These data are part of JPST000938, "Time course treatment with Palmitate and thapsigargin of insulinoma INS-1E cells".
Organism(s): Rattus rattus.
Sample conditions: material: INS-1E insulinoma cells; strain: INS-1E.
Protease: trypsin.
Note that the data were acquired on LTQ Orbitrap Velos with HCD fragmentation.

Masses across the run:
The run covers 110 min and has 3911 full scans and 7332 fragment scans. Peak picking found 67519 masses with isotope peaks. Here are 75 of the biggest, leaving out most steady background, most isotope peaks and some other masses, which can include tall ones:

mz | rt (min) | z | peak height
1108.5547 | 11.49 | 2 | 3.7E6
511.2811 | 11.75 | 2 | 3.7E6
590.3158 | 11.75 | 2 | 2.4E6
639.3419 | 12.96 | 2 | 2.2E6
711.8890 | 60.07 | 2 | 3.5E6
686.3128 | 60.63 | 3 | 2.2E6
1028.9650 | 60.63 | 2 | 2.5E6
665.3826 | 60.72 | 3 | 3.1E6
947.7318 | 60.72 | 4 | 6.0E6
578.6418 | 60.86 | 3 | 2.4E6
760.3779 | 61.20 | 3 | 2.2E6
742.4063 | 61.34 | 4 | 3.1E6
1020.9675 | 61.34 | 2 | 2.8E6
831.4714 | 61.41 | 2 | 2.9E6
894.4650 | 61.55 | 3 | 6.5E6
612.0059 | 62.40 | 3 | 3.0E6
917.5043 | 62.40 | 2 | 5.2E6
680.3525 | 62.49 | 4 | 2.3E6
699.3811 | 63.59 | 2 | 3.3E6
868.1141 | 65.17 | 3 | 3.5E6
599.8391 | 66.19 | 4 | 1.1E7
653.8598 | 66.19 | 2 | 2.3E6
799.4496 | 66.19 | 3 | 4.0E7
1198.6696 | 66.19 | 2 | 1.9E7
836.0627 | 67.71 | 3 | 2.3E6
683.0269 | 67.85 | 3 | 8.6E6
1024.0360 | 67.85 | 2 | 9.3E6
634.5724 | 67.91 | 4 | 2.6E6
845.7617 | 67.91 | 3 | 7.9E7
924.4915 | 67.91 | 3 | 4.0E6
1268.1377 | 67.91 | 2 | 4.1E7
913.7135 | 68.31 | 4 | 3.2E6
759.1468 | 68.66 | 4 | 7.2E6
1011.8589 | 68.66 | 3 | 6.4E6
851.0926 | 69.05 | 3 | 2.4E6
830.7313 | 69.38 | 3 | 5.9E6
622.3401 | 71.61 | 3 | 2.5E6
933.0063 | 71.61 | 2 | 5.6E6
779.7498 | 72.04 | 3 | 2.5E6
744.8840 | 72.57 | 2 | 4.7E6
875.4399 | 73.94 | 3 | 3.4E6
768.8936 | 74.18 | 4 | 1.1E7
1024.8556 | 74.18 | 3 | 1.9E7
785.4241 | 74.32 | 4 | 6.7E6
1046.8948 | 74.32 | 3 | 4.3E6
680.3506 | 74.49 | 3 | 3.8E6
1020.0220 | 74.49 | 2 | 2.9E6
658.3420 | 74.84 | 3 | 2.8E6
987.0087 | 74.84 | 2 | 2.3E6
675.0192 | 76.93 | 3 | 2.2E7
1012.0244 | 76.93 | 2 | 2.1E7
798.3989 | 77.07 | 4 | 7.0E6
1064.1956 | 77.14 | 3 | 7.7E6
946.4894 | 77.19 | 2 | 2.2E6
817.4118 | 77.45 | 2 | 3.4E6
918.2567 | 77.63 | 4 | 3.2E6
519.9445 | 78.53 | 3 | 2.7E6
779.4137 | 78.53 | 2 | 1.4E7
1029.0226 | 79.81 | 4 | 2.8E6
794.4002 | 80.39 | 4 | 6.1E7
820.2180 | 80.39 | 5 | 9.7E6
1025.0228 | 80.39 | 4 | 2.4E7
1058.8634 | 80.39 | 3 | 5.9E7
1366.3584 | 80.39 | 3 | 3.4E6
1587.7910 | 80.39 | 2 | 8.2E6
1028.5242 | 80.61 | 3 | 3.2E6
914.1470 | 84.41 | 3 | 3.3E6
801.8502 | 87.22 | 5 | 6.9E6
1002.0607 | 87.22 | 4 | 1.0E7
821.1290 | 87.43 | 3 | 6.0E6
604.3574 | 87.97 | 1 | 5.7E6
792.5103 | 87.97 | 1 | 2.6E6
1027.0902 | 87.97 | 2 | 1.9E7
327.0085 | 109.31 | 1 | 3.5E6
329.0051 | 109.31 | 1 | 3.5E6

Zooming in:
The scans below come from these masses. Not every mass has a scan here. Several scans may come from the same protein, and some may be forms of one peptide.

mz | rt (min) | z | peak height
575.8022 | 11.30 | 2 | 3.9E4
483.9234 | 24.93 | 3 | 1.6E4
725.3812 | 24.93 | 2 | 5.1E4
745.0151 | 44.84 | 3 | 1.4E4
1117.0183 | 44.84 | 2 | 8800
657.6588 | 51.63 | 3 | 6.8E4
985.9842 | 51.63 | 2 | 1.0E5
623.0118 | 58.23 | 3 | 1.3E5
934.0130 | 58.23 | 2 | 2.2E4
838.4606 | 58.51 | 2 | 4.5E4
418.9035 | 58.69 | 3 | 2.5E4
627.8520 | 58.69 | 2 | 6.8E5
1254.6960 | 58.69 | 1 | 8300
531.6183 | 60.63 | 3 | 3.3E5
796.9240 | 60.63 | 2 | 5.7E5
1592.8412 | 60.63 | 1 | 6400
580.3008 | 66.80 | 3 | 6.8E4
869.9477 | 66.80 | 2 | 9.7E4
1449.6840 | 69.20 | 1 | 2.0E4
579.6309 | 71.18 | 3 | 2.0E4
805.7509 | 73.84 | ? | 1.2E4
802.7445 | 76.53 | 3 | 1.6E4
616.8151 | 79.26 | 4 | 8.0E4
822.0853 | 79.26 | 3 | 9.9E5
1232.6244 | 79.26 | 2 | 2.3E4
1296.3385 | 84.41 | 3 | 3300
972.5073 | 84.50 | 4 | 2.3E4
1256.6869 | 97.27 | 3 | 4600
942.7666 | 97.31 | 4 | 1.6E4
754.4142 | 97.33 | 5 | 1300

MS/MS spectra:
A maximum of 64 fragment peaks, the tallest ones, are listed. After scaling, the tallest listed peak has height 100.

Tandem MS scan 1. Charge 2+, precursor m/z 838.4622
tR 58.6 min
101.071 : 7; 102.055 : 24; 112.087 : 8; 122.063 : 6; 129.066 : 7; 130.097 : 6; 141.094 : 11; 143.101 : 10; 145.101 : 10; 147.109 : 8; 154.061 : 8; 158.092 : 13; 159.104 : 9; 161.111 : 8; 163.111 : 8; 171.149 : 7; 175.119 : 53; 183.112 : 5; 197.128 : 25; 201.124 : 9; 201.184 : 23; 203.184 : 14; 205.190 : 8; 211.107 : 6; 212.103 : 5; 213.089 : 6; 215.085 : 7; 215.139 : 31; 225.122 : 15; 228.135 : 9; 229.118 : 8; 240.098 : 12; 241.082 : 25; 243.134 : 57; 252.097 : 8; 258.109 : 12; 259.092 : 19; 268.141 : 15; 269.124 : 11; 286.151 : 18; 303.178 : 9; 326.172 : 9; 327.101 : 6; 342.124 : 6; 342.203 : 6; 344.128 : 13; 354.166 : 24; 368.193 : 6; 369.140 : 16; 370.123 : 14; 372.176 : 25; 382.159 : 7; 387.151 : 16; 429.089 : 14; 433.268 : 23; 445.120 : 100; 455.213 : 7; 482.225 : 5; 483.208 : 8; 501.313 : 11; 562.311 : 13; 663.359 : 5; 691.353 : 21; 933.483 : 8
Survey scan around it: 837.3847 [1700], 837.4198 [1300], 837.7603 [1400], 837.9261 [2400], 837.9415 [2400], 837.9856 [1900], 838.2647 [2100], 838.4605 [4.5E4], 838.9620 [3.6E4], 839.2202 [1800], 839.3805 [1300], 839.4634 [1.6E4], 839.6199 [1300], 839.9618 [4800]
Best candidate: (itraq8)-QEEIEIEVVQR
Confidence: 0.99
Alternatives: none in contention
From: Flotillin-2 (Flot2, Q9Z2S9, Rattus norvegicus)
Peak identities:
101.071 : 7 (imm(Q)); 102.055 : 24 (imm(E)); 112.087 : 8 (imm(R-NH3)); 122.063 : 6 (none); 129.066 : 7 (none); 130.097 : 6 (none); 141.094 : 11 (none); 143.101 : 10 (none); 145.101 : 10 (none); 147.109 : 8 (none); 154.061 : 8 (none); 158.092 : 13 (y1-NH3); 159.104 : 9 (none); 161.111 : 8 (none); 163.111 : 8 (none); 171.149 : 7 (none); 175.119 : 53 (y1); 183.112 : 5 (none); 197.128 : 25 (none); 201.124 : 9 (none); 201.184 : 23 (none); 203.184 : 14 (none); 205.190 : 8 (none); 211.107 : 6 (none); 212.103 : 5 (none); 213.089 : 6 (none); 215.085 : 7 (none); 215.139 : 31 (none); 225.122 : 15 (none); 228.135 : 9 (none); 229.118 : 8 (none); 240.098 : 12 (none); 241.082 : 25 (none); 243.134 : 57 (none); 252.097 : 8 (none); 258.109 : 12 (none); 259.092 : 19 (none); 268.141 : 15 (none); 269.124 : 11 (none); 286.151 : 18 (y2-NH3); 303.178 : 9 (y2); 326.172 : 9 (none); 327.101 : 6 (none); 342.124 : 6 (none); 342.203 : 6 (none); 344.128 : 13 (none); 354.166 : 24 (none); 368.193 : 6 (none); 369.140 : 16 (none); 370.123 : 14 (none); 372.176 : 25 (none); 382.159 : 7 (none); 387.151 : 16 (none); 429.089 : 14 (none); 433.268 : 23 (b1); 445.120 : 100 (none); 455.213 : 7 (none); 482.225 : 5 (none); 483.208 : 8 (none); 501.313 : 11 (y4); 562.311 : 13 (b2); 663.359 : 5 (a3); 691.353 : 21 (b3); 933.483 : 8 (b5)

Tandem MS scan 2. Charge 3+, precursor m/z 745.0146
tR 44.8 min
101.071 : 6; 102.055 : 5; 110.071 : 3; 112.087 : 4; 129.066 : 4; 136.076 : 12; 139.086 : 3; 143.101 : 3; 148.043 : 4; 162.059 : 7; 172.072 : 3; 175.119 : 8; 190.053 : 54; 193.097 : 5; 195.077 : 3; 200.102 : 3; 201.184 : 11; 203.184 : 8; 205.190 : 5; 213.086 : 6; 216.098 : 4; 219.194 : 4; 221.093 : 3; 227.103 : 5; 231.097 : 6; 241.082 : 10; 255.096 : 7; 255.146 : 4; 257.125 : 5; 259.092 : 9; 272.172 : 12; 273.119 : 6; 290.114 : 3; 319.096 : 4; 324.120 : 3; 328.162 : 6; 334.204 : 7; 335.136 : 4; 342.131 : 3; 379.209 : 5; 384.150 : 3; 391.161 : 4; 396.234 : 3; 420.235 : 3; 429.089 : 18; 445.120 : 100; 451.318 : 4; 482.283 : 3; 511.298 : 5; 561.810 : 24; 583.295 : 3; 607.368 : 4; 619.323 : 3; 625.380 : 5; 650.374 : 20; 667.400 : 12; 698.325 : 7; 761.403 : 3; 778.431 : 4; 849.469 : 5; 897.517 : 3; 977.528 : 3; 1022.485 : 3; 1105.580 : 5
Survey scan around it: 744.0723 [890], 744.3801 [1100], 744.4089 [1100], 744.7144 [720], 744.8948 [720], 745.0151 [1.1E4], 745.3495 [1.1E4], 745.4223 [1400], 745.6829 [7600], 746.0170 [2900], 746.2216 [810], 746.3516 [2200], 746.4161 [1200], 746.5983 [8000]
Best candidate: (ac)-M(ox)EETNGYLDGAQAQPAARPR
Confidence: 0.90
Alternatives: none in contention
From: Amino acid transporter (Slc1a4, A6JQ21, Rattus norvegicus)
Peak identities:
101.071 : 6 (imm(Q)); 102.055 : 5 (imm(E)); 110.071 : 3 (none); 112.087 : 4 (imm(R-NH3)); 129.066 : 4 (none); 136.076 : 12 (imm(Y)); 139.086 : 3 (none); 143.101 : 3 (none); 148.043 : 4 (none); 162.059 : 7 (a1); 172.072 : 3 (none); 175.119 : 8 (y1); 190.053 : 54 (b1); 193.097 : 5 (none); 195.077 : 3 (none); 200.102 : 3 (none); 201.184 : 11 (none); 203.184 : 8 (none); 205.190 : 5 (none); 213.086 : 6 (none); 216.098 : 4 (none); 219.194 : 4 (none); 221.093 : 3 (none); 227.103 : 5 (none); 231.097 : 6 (none); 241.082 : 10 (none); 255.096 : 7 (b2-CH4SO); 255.146 : 4 (y2-NH3); 257.125 : 5 (internal GAQ); 259.092 : 9 (none); 272.172 : 12 (y2); 273.119 : 6 (internal TNG); 290.114 : 3 (none); 319.096 : 4 (b2); 324.120 : 3 (none); 328.162 : 6 (internal QAQ); 334.204 : 7 (y6^2); 335.136 : 4 (internal NGY); 342.131 : 3 (none); 379.209 : 5 (none); 384.150 : 3 (none); 391.161 : 4 (none); 396.234 : 3 (internal PAAR); 420.235 : 3 (none); 429.089 : 18 (none); 445.120 : 100 (none); 451.318 : 4 (none); 482.283 : 3 (y4-NH3); 511.298 : 5 (none); 561.810 : 24 (y11^2); 583.295 : 3 (none); 607.368 : 4 (none); 619.323 : 3 (y12^2); 625.380 : 5 (none); 650.374 : 20 (y6-NH3); 667.400 : 12 (y6); 698.325 : 7 (none); 761.403 : 3 (none); 778.431 : 4 (y7-NH3); 849.469 : 5 (y8-NH3); 897.517 : 3 (none); 977.528 : 3 (y9-NH3); 1022.485 : 3 (none); 1105.580 : 5 (y11-NH3)

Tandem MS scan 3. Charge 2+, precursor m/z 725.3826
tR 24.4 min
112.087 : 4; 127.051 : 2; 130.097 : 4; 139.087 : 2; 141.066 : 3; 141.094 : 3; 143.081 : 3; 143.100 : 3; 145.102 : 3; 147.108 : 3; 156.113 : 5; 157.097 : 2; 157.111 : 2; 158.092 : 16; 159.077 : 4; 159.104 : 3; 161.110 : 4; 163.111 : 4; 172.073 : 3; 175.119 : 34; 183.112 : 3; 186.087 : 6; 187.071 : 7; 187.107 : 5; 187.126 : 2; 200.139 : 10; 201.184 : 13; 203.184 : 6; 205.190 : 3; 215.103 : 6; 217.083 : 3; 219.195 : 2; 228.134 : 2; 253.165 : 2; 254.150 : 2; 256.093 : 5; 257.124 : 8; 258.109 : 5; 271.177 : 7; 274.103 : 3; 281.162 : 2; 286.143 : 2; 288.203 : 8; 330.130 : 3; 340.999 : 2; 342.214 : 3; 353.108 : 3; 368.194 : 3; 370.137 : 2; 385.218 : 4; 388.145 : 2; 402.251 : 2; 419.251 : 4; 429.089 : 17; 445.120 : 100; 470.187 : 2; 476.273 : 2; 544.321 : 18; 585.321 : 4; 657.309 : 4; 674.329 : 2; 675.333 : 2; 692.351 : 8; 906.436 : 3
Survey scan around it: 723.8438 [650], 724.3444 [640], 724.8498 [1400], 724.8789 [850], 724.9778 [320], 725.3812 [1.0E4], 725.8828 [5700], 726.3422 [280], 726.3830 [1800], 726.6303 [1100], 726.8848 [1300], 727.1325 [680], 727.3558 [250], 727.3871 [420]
Best candidate: (itraq8)-NGTDVDAANLR
Confidence: 0.99
Alternatives: none in contention
From: Caspase-3 (Casp3, P55213, Rattus norvegicus)
Peak identities:
112.087 : 4 (imm(R-NH3)); 127.051 : 2 (none); 130.097 : 4 (none); 139.087 : 2 (none); 141.066 : 3 (none); 141.094 : 3 (none); 143.081 : 3 (none); 143.100 : 3 (none); 145.102 : 3 (none); 147.108 : 3 (none); 156.113 : 5 (none); 157.097 : 2 (none); 157.111 : 2 (y1-H2O); 158.092 : 16 (y1-NH3); 159.077 : 4 (none); 159.104 : 3 (none); 161.110 : 4 (none); 163.111 : 4 (none); 172.073 : 3 (none); 175.119 : 34 (y1); 183.112 : 3 (none); 186.087 : 6 (none); 187.071 : 7 (none); 187.107 : 5 (none); 187.126 : 2 (none); 200.139 : 10 (none); 201.184 : 13 (none); 203.184 : 6 (none); 205.190 : 3 (none); 215.103 : 6 (none); 217.083 : 3 (none); 219.195 : 2 (none); 228.134 : 2 (none); 253.165 : 2 (none); 254.150 : 2 (none); 256.093 : 5 (internal GTD-H2O); 257.124 : 8 (internal AAN); 258.109 : 5 (internal DAA); 271.177 : 7 (y2-NH3); 274.103 : 3 (internal GTD); 281.162 : 2 (none); 286.143 : 2 (internal VDA); 288.203 : 8 (y2); 330.130 : 3 (internal DVD); 340.999 : 2 (none); 342.214 : 3 (none); 353.108 : 3 (none); 368.194 : 3 (none); 370.137 : 2 (none); 385.218 : 4 (y3-NH3); 388.145 : 2 (none); 402.251 : 2 (y3); 419.251 : 4 (b1); 429.089 : 17 (none); 445.120 : 100 (none); 470.187 : 2 (none); 476.273 : 2 (b2); 544.321 : 18 (y5); 585.321 : 4 (none); 657.309 : 4 (none); 674.329 : 2 (b4-H2O); 675.333 : 2 (b4-NH3); 692.351 : 8 (b4); 906.436 : 3 (b6)

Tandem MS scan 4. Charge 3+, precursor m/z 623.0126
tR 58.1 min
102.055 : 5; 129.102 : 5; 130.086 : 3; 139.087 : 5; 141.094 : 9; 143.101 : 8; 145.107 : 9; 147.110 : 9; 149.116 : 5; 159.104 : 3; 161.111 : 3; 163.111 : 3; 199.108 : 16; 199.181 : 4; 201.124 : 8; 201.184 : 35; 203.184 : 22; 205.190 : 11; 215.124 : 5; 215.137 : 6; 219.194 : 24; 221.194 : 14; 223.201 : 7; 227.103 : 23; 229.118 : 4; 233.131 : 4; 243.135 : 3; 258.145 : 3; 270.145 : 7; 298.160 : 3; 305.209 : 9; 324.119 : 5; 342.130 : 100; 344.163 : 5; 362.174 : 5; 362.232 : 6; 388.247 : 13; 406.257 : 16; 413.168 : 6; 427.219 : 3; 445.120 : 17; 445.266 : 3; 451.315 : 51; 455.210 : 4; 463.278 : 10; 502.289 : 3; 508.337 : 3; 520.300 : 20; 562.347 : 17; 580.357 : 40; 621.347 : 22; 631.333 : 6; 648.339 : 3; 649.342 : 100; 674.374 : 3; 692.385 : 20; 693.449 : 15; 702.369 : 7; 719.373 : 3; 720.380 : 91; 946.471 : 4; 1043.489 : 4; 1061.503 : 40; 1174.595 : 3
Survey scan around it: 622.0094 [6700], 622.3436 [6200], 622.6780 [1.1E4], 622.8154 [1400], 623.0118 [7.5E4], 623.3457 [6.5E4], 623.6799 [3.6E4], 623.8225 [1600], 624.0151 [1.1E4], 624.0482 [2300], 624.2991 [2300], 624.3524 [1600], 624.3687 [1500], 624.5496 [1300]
Best candidate: (itraq8)-TGGEAPEDLLEK(itraq8)
Confidence: 0.99
Alternatives: none in contention
From: Thimet oligopeptidase (Thop1, P24155, Rattus norvegicus)
Peak identities:
102.055 : 5 (imm(E)); 129.102 : 5 (none); 130.086 : 3 (none); 139.087 : 5 (none); 141.094 : 9 (none); 143.101 : 8 (none); 145.107 : 9 (none); 147.110 : 9 (none); 149.116 : 5 (none); 159.104 : 3 (none); 161.111 : 3 (none); 163.111 : 3 (none); 199.108 : 16 (internal PE-CO); 199.181 : 4 (none); 201.124 : 8 (internal DL-CO); 201.184 : 35 (none); 203.184 : 22 (none); 205.190 : 11 (none); 215.124 : 5 (none); 215.137 : 6 (internal LE-CO); 219.194 : 24 (none); 221.194 : 14 (none); 223.201 : 7 (none); 227.103 : 23 (internal PE); 229.118 : 4 (internal DL); 233.131 : 4 (none); 243.135 : 3 (internal LE); 258.145 : 3 (none); 270.145 : 7 (none); 298.160 : 3 (none); 305.209 : 9 (intact tag); 324.119 : 5 (internal PED-H2O); 342.130 : 100 (internal PED); 344.163 : 5 (none); 362.174 : 5 (none); 362.232 : 6 (none); 388.247 : 13 (none); 406.257 : 16 (b1); 413.168 : 6 (internal APED); 427.219 : 3 (none); 445.120 : 17 (none); 445.266 : 3 (b2-H2O); 451.315 : 51 (y1); 455.210 : 4 (internal PEDL); 463.278 : 10 (b2); 502.289 : 3 (b3-H2O); 508.337 : 3 (none); 520.300 : 20 (b3); 562.347 : 17 (y2-H2O); 580.357 : 40 (y2); 621.347 : 22 (a4); 631.333 : 6 (b4-H2O); 648.339 : 3 (none); 649.342 : 100 (b4); 674.374 : 3 (y9^2); 692.385 : 20 (a5); 693.449 : 15 (y3); 702.369 : 7 (b5-H2O); 719.373 : 3 (none); 720.380 : 91 (b5); 946.471 : 4 (b7); 1043.489 : 4 (b8-H2O); 1061.503 : 40 (b8); 1174.595 : 3 (b9)

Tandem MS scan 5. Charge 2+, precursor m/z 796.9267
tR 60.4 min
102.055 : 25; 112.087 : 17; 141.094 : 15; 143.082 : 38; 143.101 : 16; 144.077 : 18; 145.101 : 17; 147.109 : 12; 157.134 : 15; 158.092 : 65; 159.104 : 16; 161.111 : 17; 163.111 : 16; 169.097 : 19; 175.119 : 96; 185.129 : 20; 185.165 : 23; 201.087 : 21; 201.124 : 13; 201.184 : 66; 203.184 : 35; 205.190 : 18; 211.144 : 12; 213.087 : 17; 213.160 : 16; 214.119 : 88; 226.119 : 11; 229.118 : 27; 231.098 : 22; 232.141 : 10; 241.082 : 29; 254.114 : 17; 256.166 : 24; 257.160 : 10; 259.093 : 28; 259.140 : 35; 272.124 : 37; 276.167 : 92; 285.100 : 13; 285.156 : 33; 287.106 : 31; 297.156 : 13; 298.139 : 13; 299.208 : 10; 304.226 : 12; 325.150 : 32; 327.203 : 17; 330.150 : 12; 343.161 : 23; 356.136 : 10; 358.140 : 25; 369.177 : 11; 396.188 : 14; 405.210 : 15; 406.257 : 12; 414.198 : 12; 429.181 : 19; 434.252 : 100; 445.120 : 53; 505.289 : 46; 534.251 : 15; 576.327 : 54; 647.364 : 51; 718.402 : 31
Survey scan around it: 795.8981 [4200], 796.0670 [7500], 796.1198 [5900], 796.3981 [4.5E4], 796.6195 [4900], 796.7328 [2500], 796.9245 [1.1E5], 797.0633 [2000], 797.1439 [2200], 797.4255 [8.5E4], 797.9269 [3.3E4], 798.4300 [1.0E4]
Best candidate: (itraq8)-EAAAALVEEETR
Confidence: 0.99
Alternatives: none in contention
From: Pre-mRNA-splicing factor SPF27 (Bcas2, F7F5E6, Rattus norvegicus)
Peak identities:
102.055 : 25 (imm(E)); 112.087 : 17 (imm(R-NH3)); 141.094 : 15 (none); 143.082 : 38 (none); 143.101 : 16 (none); 144.077 : 18 (none); 145.101 : 17 (none); 147.109 : 12 (none); 157.134 : 15 (none); 158.092 : 65 (y1-NH3); 159.104 : 16 (none); 161.111 : 17 (none); 163.111 : 16 (none); 169.097 : 19 (none); 175.119 : 96 (y1); 185.129 : 20 (none); 185.165 : 23 (none); 201.087 : 21 (none); 201.124 : 13 (none); 201.184 : 66 (none); 203.184 : 35 (none); 205.190 : 18 (none); 211.144 : 12 (none); 213.087 : 17 (none); 213.160 : 16 (none); 214.119 : 88 (internal AAA); 226.119 : 11 (none); 229.118 : 27 (none); 231.098 : 22 (none); 232.141 : 10 (none); 241.082 : 29 (none); 254.114 : 17 (none); 256.166 : 24 (internal AAL); 257.160 : 10 (none); 259.093 : 28 (none); 259.140 : 35 (y2-NH3); 272.124 : 37 (none); 276.167 : 92 (y2); 285.100 : 13 (none); 285.156 : 33 (internal AAAA); 287.106 : 31 (none); 297.156 : 13 (none); 298.139 : 13 (none); 299.208 : 10 (none); 304.226 : 12 (none); 325.150 : 32 (none); 327.203 : 17 (internal AAAL); 330.150 : 12 (none); 343.161 : 23 (none); 356.136 : 10 (none); 358.140 : 25 (none); 369.177 : 11 (none); 396.188 : 14 (none); 405.210 : 15 (y3); 406.257 : 12 (a1); 414.198 : 12 (none); 429.181 : 19 (none); 434.252 : 100 (b1); 445.120 : 53 (none); 505.289 : 46 (b2); 534.251 : 15 (y4); 576.327 : 54 (b3); 647.364 : 51 (b4); 718.402 : 31 (b5)

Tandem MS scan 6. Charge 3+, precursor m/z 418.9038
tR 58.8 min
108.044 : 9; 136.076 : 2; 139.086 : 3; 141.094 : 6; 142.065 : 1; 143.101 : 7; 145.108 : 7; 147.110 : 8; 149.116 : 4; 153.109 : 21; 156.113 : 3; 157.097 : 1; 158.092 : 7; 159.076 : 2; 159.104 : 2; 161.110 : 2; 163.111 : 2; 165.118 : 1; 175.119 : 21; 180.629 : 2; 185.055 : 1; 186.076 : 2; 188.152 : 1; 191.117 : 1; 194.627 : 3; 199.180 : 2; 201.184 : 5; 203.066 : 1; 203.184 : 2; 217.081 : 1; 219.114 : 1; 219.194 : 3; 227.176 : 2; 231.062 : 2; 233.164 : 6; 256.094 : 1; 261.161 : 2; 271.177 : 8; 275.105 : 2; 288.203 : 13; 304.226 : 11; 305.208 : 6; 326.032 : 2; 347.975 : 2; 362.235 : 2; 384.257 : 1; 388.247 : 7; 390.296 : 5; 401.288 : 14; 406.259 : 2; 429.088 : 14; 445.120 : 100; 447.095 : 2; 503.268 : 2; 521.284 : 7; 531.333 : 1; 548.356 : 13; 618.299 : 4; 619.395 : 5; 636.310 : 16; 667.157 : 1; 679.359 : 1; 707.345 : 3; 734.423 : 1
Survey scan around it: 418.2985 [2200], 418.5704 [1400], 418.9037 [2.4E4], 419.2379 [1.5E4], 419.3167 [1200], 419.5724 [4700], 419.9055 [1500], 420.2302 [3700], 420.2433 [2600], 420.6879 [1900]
Best candidate: (itraq8)-TDDAFILR
Confidence: 0.99
Alternatives: none in contention
From: Clavesin-1 (Clvs1, A6JFQ6, Rattus norvegicus) (or a close relative)
Peak identities:
108.044 : 9 (none); 136.076 : 2 (none); 139.086 : 3 (none); 141.094 : 6 (none); 142.065 : 1 (none); 143.101 : 7 (none); 145.108 : 7 (none); 147.110 : 8 (none); 149.116 : 4 (none); 153.109 : 21 (none); 156.113 : 3 (none); 157.097 : 1 (none); 158.092 : 7 (y1-NH3); 159.076 : 2 (none); 159.104 : 2 (none); 161.110 : 2 (none); 163.111 : 2 (none); 165.118 : 1 (none); 175.119 : 21 (y1); 180.629 : 2 (none); 185.055 : 1 (none); 186.076 : 2 (none); 188.152 : 1 (none); 191.117 : 1 (none); 194.627 : 3 (none); 199.180 : 2 (none); 201.184 : 5 (none); 203.066 : 1 (none); 203.184 : 2 (none); 217.081 : 1 (none); 219.114 : 1 (none); 219.194 : 3 (none); 227.176 : 2 (none); 231.062 : 2 (none); 233.164 : 6 (none); 256.094 : 1 (none); 261.161 : 2 (none); 271.177 : 8 (y2-NH3); 275.105 : 2 (none); 288.203 : 13 (y2); 304.226 : 11 (none); 305.208 : 6 (intact tag); 326.032 : 2 (none); 347.975 : 2 (none); 362.235 : 2 (none); 384.257 : 1 (y3-NH3); 388.247 : 7 (none); 390.296 : 5 (none); 401.288 : 14 (y3); 406.259 : 2 (b1); 429.088 : 14 (none); 445.120 : 100 (none); 447.095 : 2 (none); 503.268 : 2 (b2-H2O); 521.284 : 7 (b2); 531.333 : 1 (y4-NH3); 548.356 : 13 (y4); 618.299 : 4 (b3-H2O); 619.395 : 5 (y5); 636.310 : 16 (b3); 667.157 : 1 (none); 679.359 : 1 (a4); 707.345 : 3 (b4); 734.423 : 1 (y6)

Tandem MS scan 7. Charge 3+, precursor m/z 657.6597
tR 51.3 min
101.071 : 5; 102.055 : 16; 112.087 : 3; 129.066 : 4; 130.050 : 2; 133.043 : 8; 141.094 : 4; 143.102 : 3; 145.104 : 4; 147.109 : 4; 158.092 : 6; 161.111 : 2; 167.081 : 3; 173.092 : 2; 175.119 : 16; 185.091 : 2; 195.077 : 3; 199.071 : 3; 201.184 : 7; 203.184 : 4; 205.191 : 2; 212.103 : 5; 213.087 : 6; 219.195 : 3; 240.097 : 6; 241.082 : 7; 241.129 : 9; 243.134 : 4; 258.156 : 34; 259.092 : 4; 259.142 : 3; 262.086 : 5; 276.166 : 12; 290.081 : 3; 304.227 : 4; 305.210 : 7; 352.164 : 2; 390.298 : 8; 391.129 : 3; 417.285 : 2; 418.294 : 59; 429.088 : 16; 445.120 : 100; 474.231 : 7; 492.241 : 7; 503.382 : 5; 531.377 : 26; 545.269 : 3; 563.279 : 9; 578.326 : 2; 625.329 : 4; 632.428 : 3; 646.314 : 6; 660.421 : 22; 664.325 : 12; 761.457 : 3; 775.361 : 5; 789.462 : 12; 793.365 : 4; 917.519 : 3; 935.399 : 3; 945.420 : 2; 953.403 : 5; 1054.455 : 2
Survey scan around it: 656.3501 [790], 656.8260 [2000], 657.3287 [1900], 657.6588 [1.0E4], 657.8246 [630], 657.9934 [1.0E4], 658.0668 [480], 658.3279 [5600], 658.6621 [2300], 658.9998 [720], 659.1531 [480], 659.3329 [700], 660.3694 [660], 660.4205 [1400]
Best candidate: (itraq8)-LLEEQTC(cam)ETASETR
Confidence: 0.99
Alternatives: none in contention
From: A-kinase anchor protein 8 (Akap8, Q63014, Rattus norvegicus)
Peak identities:
101.071 : 5 (imm(Q)); 102.055 : 16 (imm(E)); 112.087 : 3 (imm(R-NH3)); 129.066 : 4 (none); 130.050 : 2 (none); 133.043 : 8 (imm(C(cam))); 141.094 : 4 (none); 143.102 : 3 (none); 145.104 : 4 (none); 147.109 : 4 (none); 158.092 : 6 (y1-NH3); 161.111 : 2 (none); 167.081 : 3 (none); 173.092 : 2 (internal TA); 175.119 : 16 (y1); 185.091 : 2 (none); 195.077 : 3 (none); 199.071 : 3 (none); 201.184 : 7 (none); 203.184 : 4 (none); 205.191 : 2 (none); 212.103 : 5 (none); 213.087 : 6 (none); 219.195 : 3 (none); 240.097 : 6 (none); 241.082 : 7 (internal EE-H2O); 241.129 : 9 (none); 243.134 : 4 (internal LE); 258.156 : 34 (y2-H2O); 259.092 : 4 (internal EE); 259.142 : 3 (y2-NH3); 262.086 : 5 (internal TC(cam)); 276.166 : 12 (y2); 290.081 : 3 (internal C(cam)E); 304.227 : 4 (none); 305.210 : 7 (intact tag); 352.164 : 2 (none); 390.298 : 8 (a1); 391.129 : 3 (internal TC(cam)E); 417.285 : 2 (none); 418.294 : 59 (b1); 429.088 : 16 (none); 445.120 : 100 (none); 474.231 : 7 (y4-H2O); 492.241 : 7 (y4); 503.382 : 5 (a2); 531.377 : 26 (b2); 545.269 : 3 (y5-H2O); 563.279 : 9 (y5); 578.326 : 2 (none); 625.329 : 4 (none); 632.428 : 3 (a3); 646.314 : 6 (y6-H2O); 660.421 : 22 (b3); 664.325 : 12 (y6); 761.457 : 3 (none); 775.361 : 5 (y7-H2O); 789.462 : 12 (b4); 793.365 : 4 (y7); 917.519 : 3 (b5); 935.399 : 3 (y8-H2O); 945.420 : 2 (none); 953.403 : 5 (y8); 1054.455 : 2 (y9)

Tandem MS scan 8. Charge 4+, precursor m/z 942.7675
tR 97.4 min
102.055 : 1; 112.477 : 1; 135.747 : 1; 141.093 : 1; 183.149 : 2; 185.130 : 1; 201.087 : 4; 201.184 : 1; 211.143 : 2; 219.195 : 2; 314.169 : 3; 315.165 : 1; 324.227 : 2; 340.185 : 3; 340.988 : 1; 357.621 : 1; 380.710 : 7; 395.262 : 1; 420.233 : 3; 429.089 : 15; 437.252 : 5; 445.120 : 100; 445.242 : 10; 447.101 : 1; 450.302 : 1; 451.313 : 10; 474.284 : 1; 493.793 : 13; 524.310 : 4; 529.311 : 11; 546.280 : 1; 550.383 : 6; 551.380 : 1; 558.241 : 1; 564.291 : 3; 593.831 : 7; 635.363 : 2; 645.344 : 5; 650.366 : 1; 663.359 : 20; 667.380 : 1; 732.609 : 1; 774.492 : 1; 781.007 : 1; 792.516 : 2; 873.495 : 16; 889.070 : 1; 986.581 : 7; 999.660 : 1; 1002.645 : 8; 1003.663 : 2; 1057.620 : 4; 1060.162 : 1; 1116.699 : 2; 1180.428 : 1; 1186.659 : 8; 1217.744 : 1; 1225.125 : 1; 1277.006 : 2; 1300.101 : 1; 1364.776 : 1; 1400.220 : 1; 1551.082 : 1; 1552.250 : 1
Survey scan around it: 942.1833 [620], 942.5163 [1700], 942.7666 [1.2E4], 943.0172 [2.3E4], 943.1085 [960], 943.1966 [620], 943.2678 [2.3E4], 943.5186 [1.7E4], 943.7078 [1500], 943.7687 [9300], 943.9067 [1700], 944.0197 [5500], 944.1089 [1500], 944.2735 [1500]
Best candidate: (itraq8)-DGSVPLLAEIFAGGC(cam)AGGSQVIFTNPLEIVK(itraq8)
Confidence: 0.90
Alternatives: none in contention
From: Electrogenic aspartate/glutamate antiporter SLC25A13, mitochondrial (Slc25a13, F1LZW6, Rattus norvegicus)
Peak identities:
102.055 : 1 (imm(E)); 112.477 : 1 (none); 135.747 : 1 (none); 141.093 : 1 (none); 183.149 : 2 (none); 185.130 : 1 (none); 201.087 : 4 (none); 201.184 : 1 (none); 211.143 : 2 (none); 219.195 : 2 (none); 314.169 : 3 (internal LAE); 315.165 : 1 (internal SQV); 324.227 : 2 (internal PLL); 340.185 : 3 (internal PLE); 340.988 : 1 (none); 357.621 : 1 (none); 380.710 : 7 (none); 395.262 : 1 (internal PLLA); 420.233 : 3 (b1); 429.089 : 15 (none); 437.252 : 5 (none); 445.120 : 100 (none); 445.242 : 10 (none); 447.101 : 1 (none); 450.302 : 1 (none); 451.313 : 10 (y1); 474.284 : 1 (none); 493.793 : 13 (none); 524.310 : 4 (internal PLLAE); 529.311 : 11 (none); 546.280 : 1 (b3-H2O); 550.383 : 6 (y2); 551.380 : 1 (y2 M+1); 558.241 : 1 (none); 564.291 : 3 (b3); 593.831 : 7 (none); 635.363 : 2 (a4); 645.344 : 5 (b4-H2O); 650.366 : 1 (none); 663.359 : 20 (b4); 667.380 : 1 (none); 732.609 : 1 (none); 774.492 : 1 (y4-H2O); 781.007 : 1 (none); 792.516 : 2 (y4); 873.495 : 16 (b6); 889.070 : 1 (none); 986.581 : 7 (b7); 999.660 : 1 (none); 1002.645 : 8 (y6); 1003.663 : 2 (y6 M+1); 1057.620 : 4 (b8); 1060.162 : 1 (none); 1116.699 : 2 (y7); 1180.428 : 1 (none); 1186.659 : 8 (b9); 1217.744 : 1 (y8); 1225.125 : 1 (none); 1277.006 : 2 (none); 1300.101 : 1 (none); 1364.776 : 1 (none); 1400.220 : 1 (none); 1551.082 : 1 (none); 1552.250 : 1 (none)

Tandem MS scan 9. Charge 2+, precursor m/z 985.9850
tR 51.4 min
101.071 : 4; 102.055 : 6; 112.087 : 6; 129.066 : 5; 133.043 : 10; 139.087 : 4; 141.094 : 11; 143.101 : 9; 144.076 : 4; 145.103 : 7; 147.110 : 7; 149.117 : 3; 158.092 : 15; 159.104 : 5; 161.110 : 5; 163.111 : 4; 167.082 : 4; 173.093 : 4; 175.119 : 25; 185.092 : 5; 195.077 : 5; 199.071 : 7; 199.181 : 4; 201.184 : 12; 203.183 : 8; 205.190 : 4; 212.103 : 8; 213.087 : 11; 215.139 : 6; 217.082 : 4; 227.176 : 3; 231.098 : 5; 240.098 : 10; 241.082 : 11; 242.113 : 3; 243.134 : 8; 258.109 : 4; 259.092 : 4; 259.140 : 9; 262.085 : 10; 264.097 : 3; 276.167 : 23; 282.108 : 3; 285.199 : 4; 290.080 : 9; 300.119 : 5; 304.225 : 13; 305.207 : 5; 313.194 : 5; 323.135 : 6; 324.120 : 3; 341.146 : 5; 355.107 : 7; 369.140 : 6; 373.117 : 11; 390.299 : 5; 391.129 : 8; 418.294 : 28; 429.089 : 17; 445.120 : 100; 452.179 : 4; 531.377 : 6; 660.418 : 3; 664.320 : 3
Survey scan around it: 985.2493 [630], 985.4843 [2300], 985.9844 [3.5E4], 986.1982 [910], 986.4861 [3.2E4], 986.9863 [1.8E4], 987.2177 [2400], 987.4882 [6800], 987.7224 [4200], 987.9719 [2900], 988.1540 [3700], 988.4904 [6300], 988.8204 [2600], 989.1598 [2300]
Same neutral mass as scan 7, in a different charge state and at about the same time. Recurring here: that scan's b1, b2, b3, y1, y2 and y6.
Best candidate: (itraq8)-LLEEQTC(cam)ETASETR
Confidence: 0.90
Alternatives: none in contention
From: A-kinase anchor protein 8 (Akap8, Q63014, Rattus norvegicus)
Peak identities:
101.071 : 4 (imm(Q)); 102.055 : 6 (imm(E)); 112.087 : 6 (imm(R-NH3)); 129.066 : 5 (none); 133.043 : 10 (imm(C(cam))); 139.087 : 4 (none); 141.094 : 11 (none); 143.101 : 9 (none); 144.076 : 4 (none); 145.103 : 7 (none); 147.110 : 7 (none); 149.117 : 3 (none); 158.092 : 15 (y1-NH3); 159.104 : 5 (none); 161.110 : 5 (none); 163.111 : 4 (none); 167.082 : 4 (none); 173.093 : 4 (none); 175.119 : 25 (y1); 185.092 : 5 (none); 195.077 : 5 (none); 199.071 : 7 (none); 199.181 : 4 (none); 201.184 : 12 (none); 203.183 : 8 (none); 205.190 : 4 (none); 212.103 : 8 (none); 213.087 : 11 (none); 215.139 : 6 (none); 217.082 : 4 (none); 227.176 : 3 (none); 231.098 : 5 (none); 240.098 : 10 (none); 241.082 : 11 (none); 242.113 : 3 (none); 243.134 : 8 (none); 258.109 : 4 (none); 259.092 : 4 (none); 259.140 : 9 (y2-NH3); 262.085 : 10 (none); 264.097 : 3 (none); 276.167 : 23 (y2); 282.108 : 3 (none); 285.199 : 4 (none); 290.080 : 9 (none); 300.119 : 5 (none); 304.225 : 13 (none); 305.207 : 5 (intact tag); 313.194 : 5 (none); 323.135 : 6 (none); 324.120 : 3 (none); 341.146 : 5 (none); 355.107 : 7 (none); 369.140 : 6 (none); 373.117 : 11 (internal TC(cam)E-H2O); 390.299 : 5 (a1); 391.129 : 8 (internal TC(cam)E); 418.294 : 28 (b1); 429.089 : 17 (none); 445.120 : 100 (none); 452.179 : 4 (none); 531.377 : 6 (b2); 660.418 : 3 (b3); 664.320 : 3 (y6)

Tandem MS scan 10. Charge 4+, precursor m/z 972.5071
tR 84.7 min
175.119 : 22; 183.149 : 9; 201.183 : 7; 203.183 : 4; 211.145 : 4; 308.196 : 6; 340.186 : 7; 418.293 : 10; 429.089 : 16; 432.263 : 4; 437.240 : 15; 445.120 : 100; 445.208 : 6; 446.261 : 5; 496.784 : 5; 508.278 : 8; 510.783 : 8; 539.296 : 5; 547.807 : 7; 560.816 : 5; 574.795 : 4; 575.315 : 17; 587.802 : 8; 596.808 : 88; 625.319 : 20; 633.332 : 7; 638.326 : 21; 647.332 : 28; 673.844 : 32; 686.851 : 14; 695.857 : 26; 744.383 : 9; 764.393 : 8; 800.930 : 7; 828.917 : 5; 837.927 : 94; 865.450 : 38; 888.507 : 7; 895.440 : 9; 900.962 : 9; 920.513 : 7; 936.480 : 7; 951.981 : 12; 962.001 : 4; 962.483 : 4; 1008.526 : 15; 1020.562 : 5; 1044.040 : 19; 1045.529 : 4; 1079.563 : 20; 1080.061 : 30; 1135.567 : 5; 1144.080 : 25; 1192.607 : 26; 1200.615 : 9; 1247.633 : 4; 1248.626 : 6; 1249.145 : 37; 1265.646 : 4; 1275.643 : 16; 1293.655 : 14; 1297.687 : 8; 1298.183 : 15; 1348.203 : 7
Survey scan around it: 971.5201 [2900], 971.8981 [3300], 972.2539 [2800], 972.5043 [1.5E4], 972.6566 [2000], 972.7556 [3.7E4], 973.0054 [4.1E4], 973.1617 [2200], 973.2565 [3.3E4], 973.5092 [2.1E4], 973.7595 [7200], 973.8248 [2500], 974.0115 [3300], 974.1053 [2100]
Best candidate: (itraq8)-LSRTEEGDTPPIEAALLDFPREQEALEATVER
Confidence: 0.99
Alternatives: none in contention
From: Nesprin-2 (Syne2, A0A8I5ZNW6, Rattus norvegicus)
Peak identities:
175.119 : 22 (y1); 183.149 : 9 (internal PI-CO); 201.183 : 7 (none); 203.183 : 4 (none); 211.145 : 4 (internal PI); 308.196 : 6 (internal PPI); 340.186 : 7 (internal PIE); 418.293 : 10 (b1); 429.089 : 16 (none); 432.263 : 4 (none); 437.240 : 15 (internal PPIE); 445.120 : 100 (none); 445.208 : 6 (none); 446.261 : 5 (b5^2); 496.784 : 5 (none); 508.278 : 8 (internal PPIEA); 510.783 : 8 (b6^2); 539.296 : 5 (b7^2); 547.807 : 7 (none); 560.816 : 5 (none); 574.795 : 4 (none); 575.315 : 17 (y5); 587.802 : 8 (b8-H2O^2); 596.808 : 88 (b8^2); 625.319 : 20 (none); 633.332 : 7 (none); 638.326 : 21 (b9-H2O^2); 647.332 : 28 (b9^2); 673.844 : 32 (none); 686.851 : 14 (b10-H2O^2); 695.857 : 26 (b10^2); 744.383 : 9 (b11^2); 764.393 : 8 (y13^2); 800.930 : 7 (b12^2); 828.917 : 5 (y14-H2O^2); 837.927 : 94 (y14^2); 865.450 : 38 (b13^2); 888.507 : 7 (none); 895.440 : 9 (y15^2); 900.962 : 9 (b14^2); 920.513 : 7 (none); 936.480 : 7 (b15^2); 951.981 : 12 (y16^2); 962.001 : 4 (none); 962.483 : 4 (none); 1008.526 : 15 (y17^2); 1020.562 : 5 (b6); 1044.040 : 19 (y18^2); 1045.529 : 4 (none); 1079.563 : 20 (y19^2); 1080.061 : 30 (y19^2 M+1); 1135.567 : 5 (y20-NH3^2); 1144.080 : 25 (y20^2); 1192.607 : 26 (b8); 1200.615 : 9 (y21^2); 1247.633 : 4 (none); 1248.626 : 6 (none); 1249.145 : 37 (y22^2); 1265.646 : 4 (none); 1275.643 : 16 (b9-H2O); 1293.655 : 14 (b9); 1297.687 : 8 (y23^2); 1298.183 : 15 (b21-H2O^2); 1348.203 : 7 (y24^2)

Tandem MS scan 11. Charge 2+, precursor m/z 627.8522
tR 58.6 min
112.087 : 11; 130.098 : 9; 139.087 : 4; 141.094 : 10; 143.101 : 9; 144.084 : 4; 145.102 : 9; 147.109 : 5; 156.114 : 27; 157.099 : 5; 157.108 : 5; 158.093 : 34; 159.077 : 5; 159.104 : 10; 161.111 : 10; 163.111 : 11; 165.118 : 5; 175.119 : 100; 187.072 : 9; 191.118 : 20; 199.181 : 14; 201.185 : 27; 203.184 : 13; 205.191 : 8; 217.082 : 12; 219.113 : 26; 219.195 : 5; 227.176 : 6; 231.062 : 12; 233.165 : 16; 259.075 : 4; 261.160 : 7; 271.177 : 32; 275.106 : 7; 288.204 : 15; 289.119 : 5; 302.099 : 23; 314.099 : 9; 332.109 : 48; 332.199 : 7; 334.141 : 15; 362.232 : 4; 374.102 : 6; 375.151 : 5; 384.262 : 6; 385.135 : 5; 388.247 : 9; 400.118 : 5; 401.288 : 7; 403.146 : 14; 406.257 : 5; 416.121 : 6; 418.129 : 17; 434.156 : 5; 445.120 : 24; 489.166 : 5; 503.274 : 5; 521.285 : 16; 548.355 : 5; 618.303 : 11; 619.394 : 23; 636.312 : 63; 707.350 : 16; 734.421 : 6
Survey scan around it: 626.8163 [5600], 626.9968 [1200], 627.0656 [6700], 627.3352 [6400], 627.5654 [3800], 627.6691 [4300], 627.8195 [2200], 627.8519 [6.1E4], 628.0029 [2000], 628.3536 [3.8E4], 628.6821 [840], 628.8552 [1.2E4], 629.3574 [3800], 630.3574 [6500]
The same neutral mass as scan 6, in a different charge state and at about the same time. Shared peaks include that scan's b3, b4, y1, y2, y3, y4, y5 and y6.
Best candidate: (itraq8)-TDDAFILR
Confidence: 0.99
Alternatives: none in contention
From: Clavesin-1 (Clvs1, A6JFQ6, Rattus norvegicus) (or a close relative)
Peak identities:
112.087 : 11 (imm(R-NH3)); 130.098 : 9 (none); 139.087 : 4 (none); 141.094 : 10 (none); 143.101 : 9 (none); 144.084 : 4 (none); 145.102 : 9 (none); 147.109 : 5 (none); 156.114 : 27 (none); 157.099 : 5 (none); 157.108 : 5 (y1-H2O); 158.093 : 34 (y1-NH3); 159.077 : 5 (none); 159.104 : 10 (none); 161.111 : 10 (none); 163.111 : 11 (none); 165.118 : 5 (none); 175.119 : 100 (y1); 187.072 : 9 (none); 191.118 : 20 (none); 199.181 : 14 (none); 201.185 : 27 (none); 203.184 : 13 (none); 205.191 : 8 (none); 217.082 : 12 (none); 219.113 : 26 (none); 219.195 : 5 (none); 227.176 : 6 (none); 231.062 : 12 (none); 233.165 : 16 (none); 259.075 : 4 (none); 261.160 : 7 (none); 271.177 : 32 (y2-NH3); 275.106 : 7 (none); 288.204 : 15 (y2); 289.119 : 5 (none); 302.099 : 23 (internal DDA); 314.099 : 9 (none); 332.109 : 48 (none); 332.199 : 7 (internal AFI); 334.141 : 15 (internal DAF); 362.232 : 4 (none); 374.102 : 6 (none); 375.151 : 5 (none); 384.262 : 6 (y3-NH3); 385.135 : 5 (none); 388.247 : 9 (none); 400.118 : 5 (none); 401.288 : 7 (y3); 403.146 : 14 (none); 406.257 : 5 (b1); 416.121 : 6 (none); 418.129 : 17 (none); 434.156 : 5 (none); 445.120 : 24 (none); 489.166 : 5 (none); 503.274 : 5 (b2-H2O); 521.285 : 16 (b2); 548.355 : 5 (y4); 618.303 : 11 (b3-H2O); 619.394 : 23 (y5); 636.312 : 63 (b3); 707.350 : 16 (b4); 734.421 : 6 (y6)

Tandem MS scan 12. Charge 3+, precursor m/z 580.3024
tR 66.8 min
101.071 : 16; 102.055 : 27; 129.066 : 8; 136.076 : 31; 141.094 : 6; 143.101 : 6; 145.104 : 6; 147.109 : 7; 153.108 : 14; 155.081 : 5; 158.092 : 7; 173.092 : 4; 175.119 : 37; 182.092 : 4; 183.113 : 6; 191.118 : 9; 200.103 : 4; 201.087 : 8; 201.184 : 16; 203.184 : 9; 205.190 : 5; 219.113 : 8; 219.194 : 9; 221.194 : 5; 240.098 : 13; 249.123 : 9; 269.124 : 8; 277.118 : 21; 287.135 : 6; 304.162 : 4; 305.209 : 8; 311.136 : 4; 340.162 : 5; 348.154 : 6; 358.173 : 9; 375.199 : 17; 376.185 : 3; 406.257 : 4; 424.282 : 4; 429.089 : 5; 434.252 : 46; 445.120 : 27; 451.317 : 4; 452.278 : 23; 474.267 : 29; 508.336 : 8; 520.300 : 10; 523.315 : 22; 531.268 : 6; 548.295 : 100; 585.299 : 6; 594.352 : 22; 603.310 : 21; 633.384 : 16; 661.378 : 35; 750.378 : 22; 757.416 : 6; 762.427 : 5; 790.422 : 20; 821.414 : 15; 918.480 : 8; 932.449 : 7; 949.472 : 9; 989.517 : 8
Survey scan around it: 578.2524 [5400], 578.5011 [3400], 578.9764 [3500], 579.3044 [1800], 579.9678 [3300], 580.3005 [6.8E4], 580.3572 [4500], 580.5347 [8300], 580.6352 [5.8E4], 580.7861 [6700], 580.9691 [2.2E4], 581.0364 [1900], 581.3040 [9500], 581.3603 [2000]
Best candidate: (itraq8)-ENLEQAFEVAER
Confidence: 0.99
Alternatives: none in contention
From: Microtubule-actin cross-linking factor 1 (Macf1, D3ZHV2, Rattus norvegicus)
Peak identities:
101.071 : 16 (imm(Q)); 102.055 : 27 (imm(E)); 129.066 : 8 (none); 136.076 : 31 (none); 141.094 : 6 (none); 143.101 : 6 (none); 145.104 : 6 (none); 147.109 : 7 (none); 153.108 : 14 (none); 155.081 : 5 (none); 158.092 : 7 (y1-NH3); 173.092 : 4 (internal AE-CO); 175.119 : 37 (y1); 182.092 : 4 (none); 183.113 : 6 (none); 191.118 : 9 (internal AF-CO); 200.103 : 4 (internal QA); 201.087 : 8 (internal AE); 201.184 : 16 (none); 203.184 : 9 (none); 205.190 : 5 (none); 219.113 : 8 (internal AF); 219.194 : 9 (none); 221.194 : 5 (none); 240.098 : 13 (none); 249.123 : 9 (internal FE-CO); 269.124 : 8 (none); 277.118 : 21 (internal FE); 287.135 : 6 (y2-NH3); 304.162 : 4 (y2); 305.209 : 8 (intact tag); 311.136 : 4 (none); 340.162 : 5 (none); 348.154 : 6 (internal AFE); 358.173 : 9 (y3-NH3); 375.199 : 17 (y3); 376.185 : 3 (internal FEV); 406.257 : 4 (a1); 424.282 : 4 (none); 429.089 : 5 (none); 434.252 : 46 (b1); 445.120 : 27 (none); 451.317 : 4 (none); 452.278 : 23 (none); 474.267 : 29 (y4); 508.336 : 8 (none); 520.300 : 10 (a2); 523.315 : 22 (none); 531.268 : 6 (b2-NH3); 548.295 : 100 (b2); 585.299 : 6 (y5-H2O); 594.352 : 22 (none); 603.310 : 21 (y5); 633.384 : 16 (a3); 661.378 : 35 (b3); 750.378 : 22 (y6); 757.416 : 6 (none); 762.427 : 5 (a4); 790.422 : 20 (b4); 821.414 : 15 (y7); 918.480 : 8 (b5); 932.449 : 7 (y8-NH3); 949.472 : 9 (y8); 989.517 : 8 (b6)

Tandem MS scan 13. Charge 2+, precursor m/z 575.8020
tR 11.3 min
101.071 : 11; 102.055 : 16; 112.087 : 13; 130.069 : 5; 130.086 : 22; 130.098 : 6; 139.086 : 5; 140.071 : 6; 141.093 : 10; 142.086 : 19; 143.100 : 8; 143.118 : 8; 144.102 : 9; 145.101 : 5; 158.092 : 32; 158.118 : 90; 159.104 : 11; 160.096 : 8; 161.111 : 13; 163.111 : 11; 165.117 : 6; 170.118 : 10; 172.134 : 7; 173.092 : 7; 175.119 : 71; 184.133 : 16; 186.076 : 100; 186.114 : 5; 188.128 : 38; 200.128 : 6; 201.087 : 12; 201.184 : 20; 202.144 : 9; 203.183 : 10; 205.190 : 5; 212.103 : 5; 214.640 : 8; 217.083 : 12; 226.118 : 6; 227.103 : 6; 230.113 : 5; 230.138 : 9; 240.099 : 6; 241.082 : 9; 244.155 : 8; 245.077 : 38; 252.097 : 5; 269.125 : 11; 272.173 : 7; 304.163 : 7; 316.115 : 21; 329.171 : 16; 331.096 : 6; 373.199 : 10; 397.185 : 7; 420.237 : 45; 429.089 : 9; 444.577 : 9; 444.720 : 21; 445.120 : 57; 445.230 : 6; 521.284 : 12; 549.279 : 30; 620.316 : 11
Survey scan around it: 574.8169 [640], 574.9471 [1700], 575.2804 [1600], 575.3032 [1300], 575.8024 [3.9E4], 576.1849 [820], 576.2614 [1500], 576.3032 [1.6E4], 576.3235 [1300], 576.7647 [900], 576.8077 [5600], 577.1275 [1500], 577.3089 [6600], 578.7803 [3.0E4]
Best candidate: (itraq8)-DEAVQER
Confidence: 0.99
Alternatives: none in contention
From: S-phase cyclin A-associated protein in the ER (Scaper, A0ABK0M1U7, Rattus norvegicus)
Peak identities:
101.071 : 11 (imm(Q)); 102.055 : 16 (imm(E)); 112.087 : 13 (imm(R-NH3)); 130.069 : 5 (none); 130.086 : 22 (none); 130.098 : 6 (none); 139.086 : 5 (none); 140.071 : 6 (none); 141.093 : 10 (none); 142.086 : 19 (none); 143.100 : 8 (none); 143.118 : 8 (none); 144.102 : 9 (none); 145.101 : 5 (none); 158.092 : 32 (y1-NH3); 158.118 : 90 (none); 159.104 : 11 (none); 160.096 : 8 (none); 161.111 : 13 (none); 163.111 : 11 (none); 165.117 : 6 (none); 170.118 : 10 (none); 172.134 : 7 (none); 173.092 : 7 (none); 175.119 : 71 (y1); 184.133 : 16 (none); 186.076 : 100 (none); 186.114 : 5 (none); 188.128 : 38 (none); 200.128 : 6 (none); 201.087 : 12 (none); 201.184 : 20 (none); 202.144 : 9 (none); 203.183 : 10 (none); 205.190 : 5 (none); 212.103 : 5 (none); 214.640 : 8 (none); 217.083 : 12 (none); 226.118 : 6 (none); 227.103 : 6 (none); 230.113 : 5 (none); 230.138 : 9 (none); 240.099 : 6 (none); 241.082 : 9 (none); 244.155 : 8 (none); 245.077 : 38 (none); 252.097 : 5 (none); 269.125 : 11 (none); 272.173 : 7 (none); 304.163 : 7 (y2); 316.115 : 21 (none); 329.171 : 16 (none); 331.096 : 6 (none); 373.199 : 10 (none); 397.185 : 7 (none); 420.237 : 45 (b1); 429.089 : 9 (none); 444.577 : 9 (none); 444.720 : 21 (none); 445.120 : 57 (none); 445.230 : 6 (none); 521.284 : 12 (a2); 549.279 : 30 (b2); 620.316 : 11 (b3)

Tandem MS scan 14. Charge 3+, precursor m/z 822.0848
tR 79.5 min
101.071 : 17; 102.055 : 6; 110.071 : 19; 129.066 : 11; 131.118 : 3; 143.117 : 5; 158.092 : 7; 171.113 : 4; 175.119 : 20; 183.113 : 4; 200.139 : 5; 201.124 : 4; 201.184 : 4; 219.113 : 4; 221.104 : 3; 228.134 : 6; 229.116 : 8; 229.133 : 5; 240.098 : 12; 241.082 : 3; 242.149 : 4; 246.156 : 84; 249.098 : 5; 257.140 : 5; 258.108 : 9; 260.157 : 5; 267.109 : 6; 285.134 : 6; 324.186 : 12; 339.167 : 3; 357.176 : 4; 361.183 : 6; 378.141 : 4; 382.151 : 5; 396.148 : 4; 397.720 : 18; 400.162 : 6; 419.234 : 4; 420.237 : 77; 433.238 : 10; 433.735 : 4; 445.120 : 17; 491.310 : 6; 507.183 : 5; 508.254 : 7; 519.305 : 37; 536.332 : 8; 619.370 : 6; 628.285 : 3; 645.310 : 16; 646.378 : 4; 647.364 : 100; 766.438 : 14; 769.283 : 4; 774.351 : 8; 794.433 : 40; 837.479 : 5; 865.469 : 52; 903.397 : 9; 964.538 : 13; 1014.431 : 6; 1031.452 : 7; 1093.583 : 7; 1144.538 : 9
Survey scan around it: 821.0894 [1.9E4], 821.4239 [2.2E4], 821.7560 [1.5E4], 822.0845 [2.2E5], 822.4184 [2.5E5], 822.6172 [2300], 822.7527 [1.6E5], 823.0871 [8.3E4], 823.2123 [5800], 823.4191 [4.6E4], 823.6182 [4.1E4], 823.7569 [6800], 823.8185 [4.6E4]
Best candidate: (itraq8)-DVQFAVEQVLQEEHFDAR
Confidence: 0.99
Alternatives: none in contention
From: Acylamino-acid-releasing enzyme (Apeh, P13676, Rattus norvegicus)
Peak identities:
101.071 : 17 (imm(Q)); 102.055 : 6 (imm(E)); 110.071 : 19 (imm(H)); 129.066 : 11 (none); 131.118 : 3 (none); 143.117 : 5 (internal AV-CO); 158.092 : 7 (y1-NH3); 171.113 : 4 (internal AV); 175.119 : 20 (y1); 183.113 : 4 (none); 200.139 : 5 (internal VQ-CO); 201.124 : 4 (internal VE-CO); 201.184 : 4 (none); 219.113 : 4 (internal FA); 221.104 : 3 (none); 228.134 : 6 (internal VQ); 229.116 : 8 (internal VE); 229.133 : 5 (y2-NH3); 240.098 : 12 (internal EQ-H2O); 241.082 : 3 (none); 242.149 : 4 (internal LQ); 246.156 : 84 (y2); 249.098 : 5 (internal EH-H2O); 257.140 : 5 (internal HF-CO); 258.108 : 9 (internal EQ); 260.157 : 5 (none); 267.109 : 6 (internal EH); 285.134 : 6 (internal HF); 324.186 : 12 (none); 339.167 : 3 (internal VEQ-H2O); 357.176 : 4 (internal VEQ); 361.183 : 6 (y3); 378.141 : 4 (internal EEH-H2O); 382.151 : 5 (none); 396.148 : 4 (internal EEH); 397.720 : 18 (none); 400.162 : 6 (internal HFD); 419.234 : 4 (none); 420.237 : 77 (b1); 433.238 : 10 (none); 433.735 : 4 (none); 445.120 : 17 (none); 491.310 : 6 (a2); 507.183 : 5 (none); 508.254 : 7 (y4); 519.305 : 37 (b2); 536.332 : 8 (none); 619.370 : 6 (a3); 628.285 : 3 (y5-NH3); 645.310 : 16 (y5); 646.378 : 4 (none); 647.364 : 100 (b3); 766.438 : 14 (a4); 769.283 : 4 (none); 774.351 : 8 (y6); 794.433 : 40 (b4); 837.479 : 5 (a5); 865.469 : 52 (b5); 903.397 : 9 (y7); 964.538 : 13 (b6); 1014.431 : 6 (y8-NH3); 1031.452 : 7 (y8); 1093.583 : 7 (b7); 1144.538 : 9 (y9)

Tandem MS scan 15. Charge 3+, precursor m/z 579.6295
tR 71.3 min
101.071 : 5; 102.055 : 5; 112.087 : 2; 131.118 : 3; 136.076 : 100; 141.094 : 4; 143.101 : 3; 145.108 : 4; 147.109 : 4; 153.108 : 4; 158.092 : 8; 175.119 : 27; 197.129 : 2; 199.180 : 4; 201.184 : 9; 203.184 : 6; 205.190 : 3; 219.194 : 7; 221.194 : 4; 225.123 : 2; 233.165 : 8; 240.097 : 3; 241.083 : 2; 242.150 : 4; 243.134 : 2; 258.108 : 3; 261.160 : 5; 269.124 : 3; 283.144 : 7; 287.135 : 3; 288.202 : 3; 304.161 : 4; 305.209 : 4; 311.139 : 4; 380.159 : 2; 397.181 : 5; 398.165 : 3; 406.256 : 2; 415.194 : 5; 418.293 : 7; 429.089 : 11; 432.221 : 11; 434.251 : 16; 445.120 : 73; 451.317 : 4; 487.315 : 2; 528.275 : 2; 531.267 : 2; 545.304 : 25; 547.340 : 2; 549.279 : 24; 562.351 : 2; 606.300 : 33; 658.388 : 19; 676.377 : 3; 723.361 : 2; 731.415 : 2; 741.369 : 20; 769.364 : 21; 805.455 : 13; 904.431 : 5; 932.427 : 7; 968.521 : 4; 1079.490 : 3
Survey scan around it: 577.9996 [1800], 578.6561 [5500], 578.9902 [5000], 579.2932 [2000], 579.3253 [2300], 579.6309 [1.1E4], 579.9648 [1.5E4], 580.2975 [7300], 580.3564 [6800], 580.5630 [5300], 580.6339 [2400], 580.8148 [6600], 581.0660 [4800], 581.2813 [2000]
Best candidate: (itraq8)-EDGYYFLLQER
Confidence: 0.99
Alternatives: none in contention
From: Unconventional myosin-IXb (Myo9b, Q63358, Rattus norvegicus)
Peak identities:
101.071 : 5 (imm(Q)); 102.055 : 5 (imm(E)); 112.087 : 2 (imm(R-NH3)); 131.118 : 3 (none); 136.076 : 100 (imm(Y)); 141.094 : 4 (none); 143.101 : 3 (none); 145.108 : 4 (none); 147.109 : 4 (none); 153.108 : 4 (none); 158.092 : 8 (y1-NH3); 175.119 : 27 (y1); 197.129 : 2 (none); 199.180 : 4 (none); 201.184 : 9 (none); 203.184 : 6 (none); 205.190 : 3 (none); 219.194 : 7 (none); 221.194 : 4 (none); 225.123 : 2 (none); 233.165 : 8 (internal FL-CO); 240.097 : 3 (internal QE-H2O); 241.083 : 2 (none); 242.150 : 4 (internal LQ); 243.134 : 2 (none); 258.108 : 3 (internal QE); 261.160 : 5 (internal FL); 269.124 : 3 (none); 283.144 : 7 (internal YF-CO); 287.135 : 3 (y2-NH3); 288.202 : 3 (none); 304.161 : 4 (y2); 305.209 : 4 (intact tag); 311.139 : 4 (internal YF); 380.159 : 2 (none); 397.181 : 5 (none); 398.165 : 3 (none); 406.256 : 2 (a1); 415.194 : 5 (y3-NH3); 418.293 : 7 (none); 429.089 : 11 (none); 432.221 : 11 (y3); 434.251 : 16 (b1); 445.120 : 73 (none); 451.317 : 4 (none); 487.315 : 2 (none); 528.275 : 2 (y4-NH3); 531.267 : 2 (b2-H2O); 545.304 : 25 (y4); 547.340 : 2 (none); 549.279 : 24 (b2); 562.351 : 2 (none); 606.300 : 33 (b3); 658.388 : 19 (y5); 676.377 : 3 (none); 723.361 : 2 (none); 731.415 : 2 (none); 741.369 : 20 (a4); 769.364 : 21 (b4); 805.455 : 13 (y6); 904.431 : 5 (a5); 932.427 : 7 (b5); 968.521 : 4 (y7); 1079.490 : 3 (b6)

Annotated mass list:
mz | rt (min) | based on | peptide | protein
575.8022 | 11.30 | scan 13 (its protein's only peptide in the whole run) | (itraq8)-DEAVQER | Scaper (rests on one peptide)
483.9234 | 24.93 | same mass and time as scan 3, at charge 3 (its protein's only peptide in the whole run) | (itraq8)-NGTDVDAANLR | Casp3 (rests on one peptide)
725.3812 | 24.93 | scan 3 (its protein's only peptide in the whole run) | (itraq8)-NGTDVDAANLR | Casp3 (rests on one peptide)
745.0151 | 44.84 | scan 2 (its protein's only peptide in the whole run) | (ac)-M(ox)EETNGYLDGAQAQPAARPR | Slc1a4 (rests on one peptide)
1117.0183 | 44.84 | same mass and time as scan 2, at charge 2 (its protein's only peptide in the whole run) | (ac)-M(ox)EETNGYLDGAQAQPAARPR | Slc1a4 (rests on one peptide)
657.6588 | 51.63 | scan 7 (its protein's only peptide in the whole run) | (itraq8)-LLEEQTC(cam)ETASETR | Akap8 (rests on one peptide)
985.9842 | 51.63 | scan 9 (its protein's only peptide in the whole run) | (itraq8)-LLEEQTC(cam)ETASETR | Akap8 (rests on one peptide)
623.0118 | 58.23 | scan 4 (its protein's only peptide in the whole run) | (itraq8)-TGGEAPEDLLEK(itraq8) | Thop1 (rests on one peptide)
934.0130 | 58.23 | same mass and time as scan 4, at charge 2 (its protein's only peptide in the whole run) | (itraq8)-TGGEAPEDLLEK(itraq8) | Thop1 (rests on one peptide)
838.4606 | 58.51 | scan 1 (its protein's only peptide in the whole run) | (itraq8)-QEEIEIEVVQR | Flot2 (rests on one peptide)
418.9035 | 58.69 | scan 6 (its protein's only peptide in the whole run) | (itraq8)-TDDAFILR | Clvs1 (or a close relative) (rests on one peptide)
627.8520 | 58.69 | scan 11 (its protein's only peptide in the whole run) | (itraq8)-TDDAFILR | Clvs1 (or a close relative) (rests on one peptide)
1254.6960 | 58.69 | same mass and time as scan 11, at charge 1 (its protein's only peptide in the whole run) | (itraq8)-TDDAFILR | Clvs1 (or a close relative) (rests on one peptide)
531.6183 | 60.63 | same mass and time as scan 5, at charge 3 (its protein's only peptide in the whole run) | (itraq8)-EAAAALVEEETR | Bcas2 (rests on one peptide)
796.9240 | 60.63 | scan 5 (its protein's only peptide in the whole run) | (itraq8)-EAAAALVEEETR | Bcas2 (rests on one peptide)
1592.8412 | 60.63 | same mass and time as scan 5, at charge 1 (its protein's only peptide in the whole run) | (itraq8)-EAAAALVEEETR | Bcas2 (rests on one peptide)
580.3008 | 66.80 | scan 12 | (itraq8)-ENLEQAFEVAER | Macf1
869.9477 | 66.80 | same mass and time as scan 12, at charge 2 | (itraq8)-ENLEQAFEVAER | Macf1
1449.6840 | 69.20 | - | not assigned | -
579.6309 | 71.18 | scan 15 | (itraq8)-EDGYYFLLQER | Myo9b
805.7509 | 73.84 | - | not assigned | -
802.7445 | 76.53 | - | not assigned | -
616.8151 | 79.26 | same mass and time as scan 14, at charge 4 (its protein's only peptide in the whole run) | (itraq8)-DVQFAVEQVLQEEHFDAR | Apeh (rests on one peptide)
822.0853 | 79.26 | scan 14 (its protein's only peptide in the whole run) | (itraq8)-DVQFAVEQVLQEEHFDAR | Apeh (rests on one peptide)
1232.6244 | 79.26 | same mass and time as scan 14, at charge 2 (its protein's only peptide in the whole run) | (itraq8)-DVQFAVEQVLQEEHFDAR | Apeh (rests on one peptide)
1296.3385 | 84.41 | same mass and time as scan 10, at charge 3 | (itraq8)-LSRTEEGDTPPIEAALLDFPREQEALEATVER | Syne2
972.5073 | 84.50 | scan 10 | (itraq8)-LSRTEEGDTPPIEAALLDFPREQEALEATVER | Syne2
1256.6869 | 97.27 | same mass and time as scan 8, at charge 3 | (itraq8)-DGSVPLLAEIFAGGC(cam)AGGSQVIFTNPLEIVK(itraq8) | Slc25a13
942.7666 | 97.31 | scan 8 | (itraq8)-DGSVPLLAEIFAGGC(cam)AGGSQVIFTNPLEIVK(itraq8) | Slc25a13
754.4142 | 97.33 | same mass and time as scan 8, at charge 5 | (itraq8)-DGSVPLLAEIFAGGC(cam)AGGSQVIFTNPLEIVK(itraq8) | Slc25a13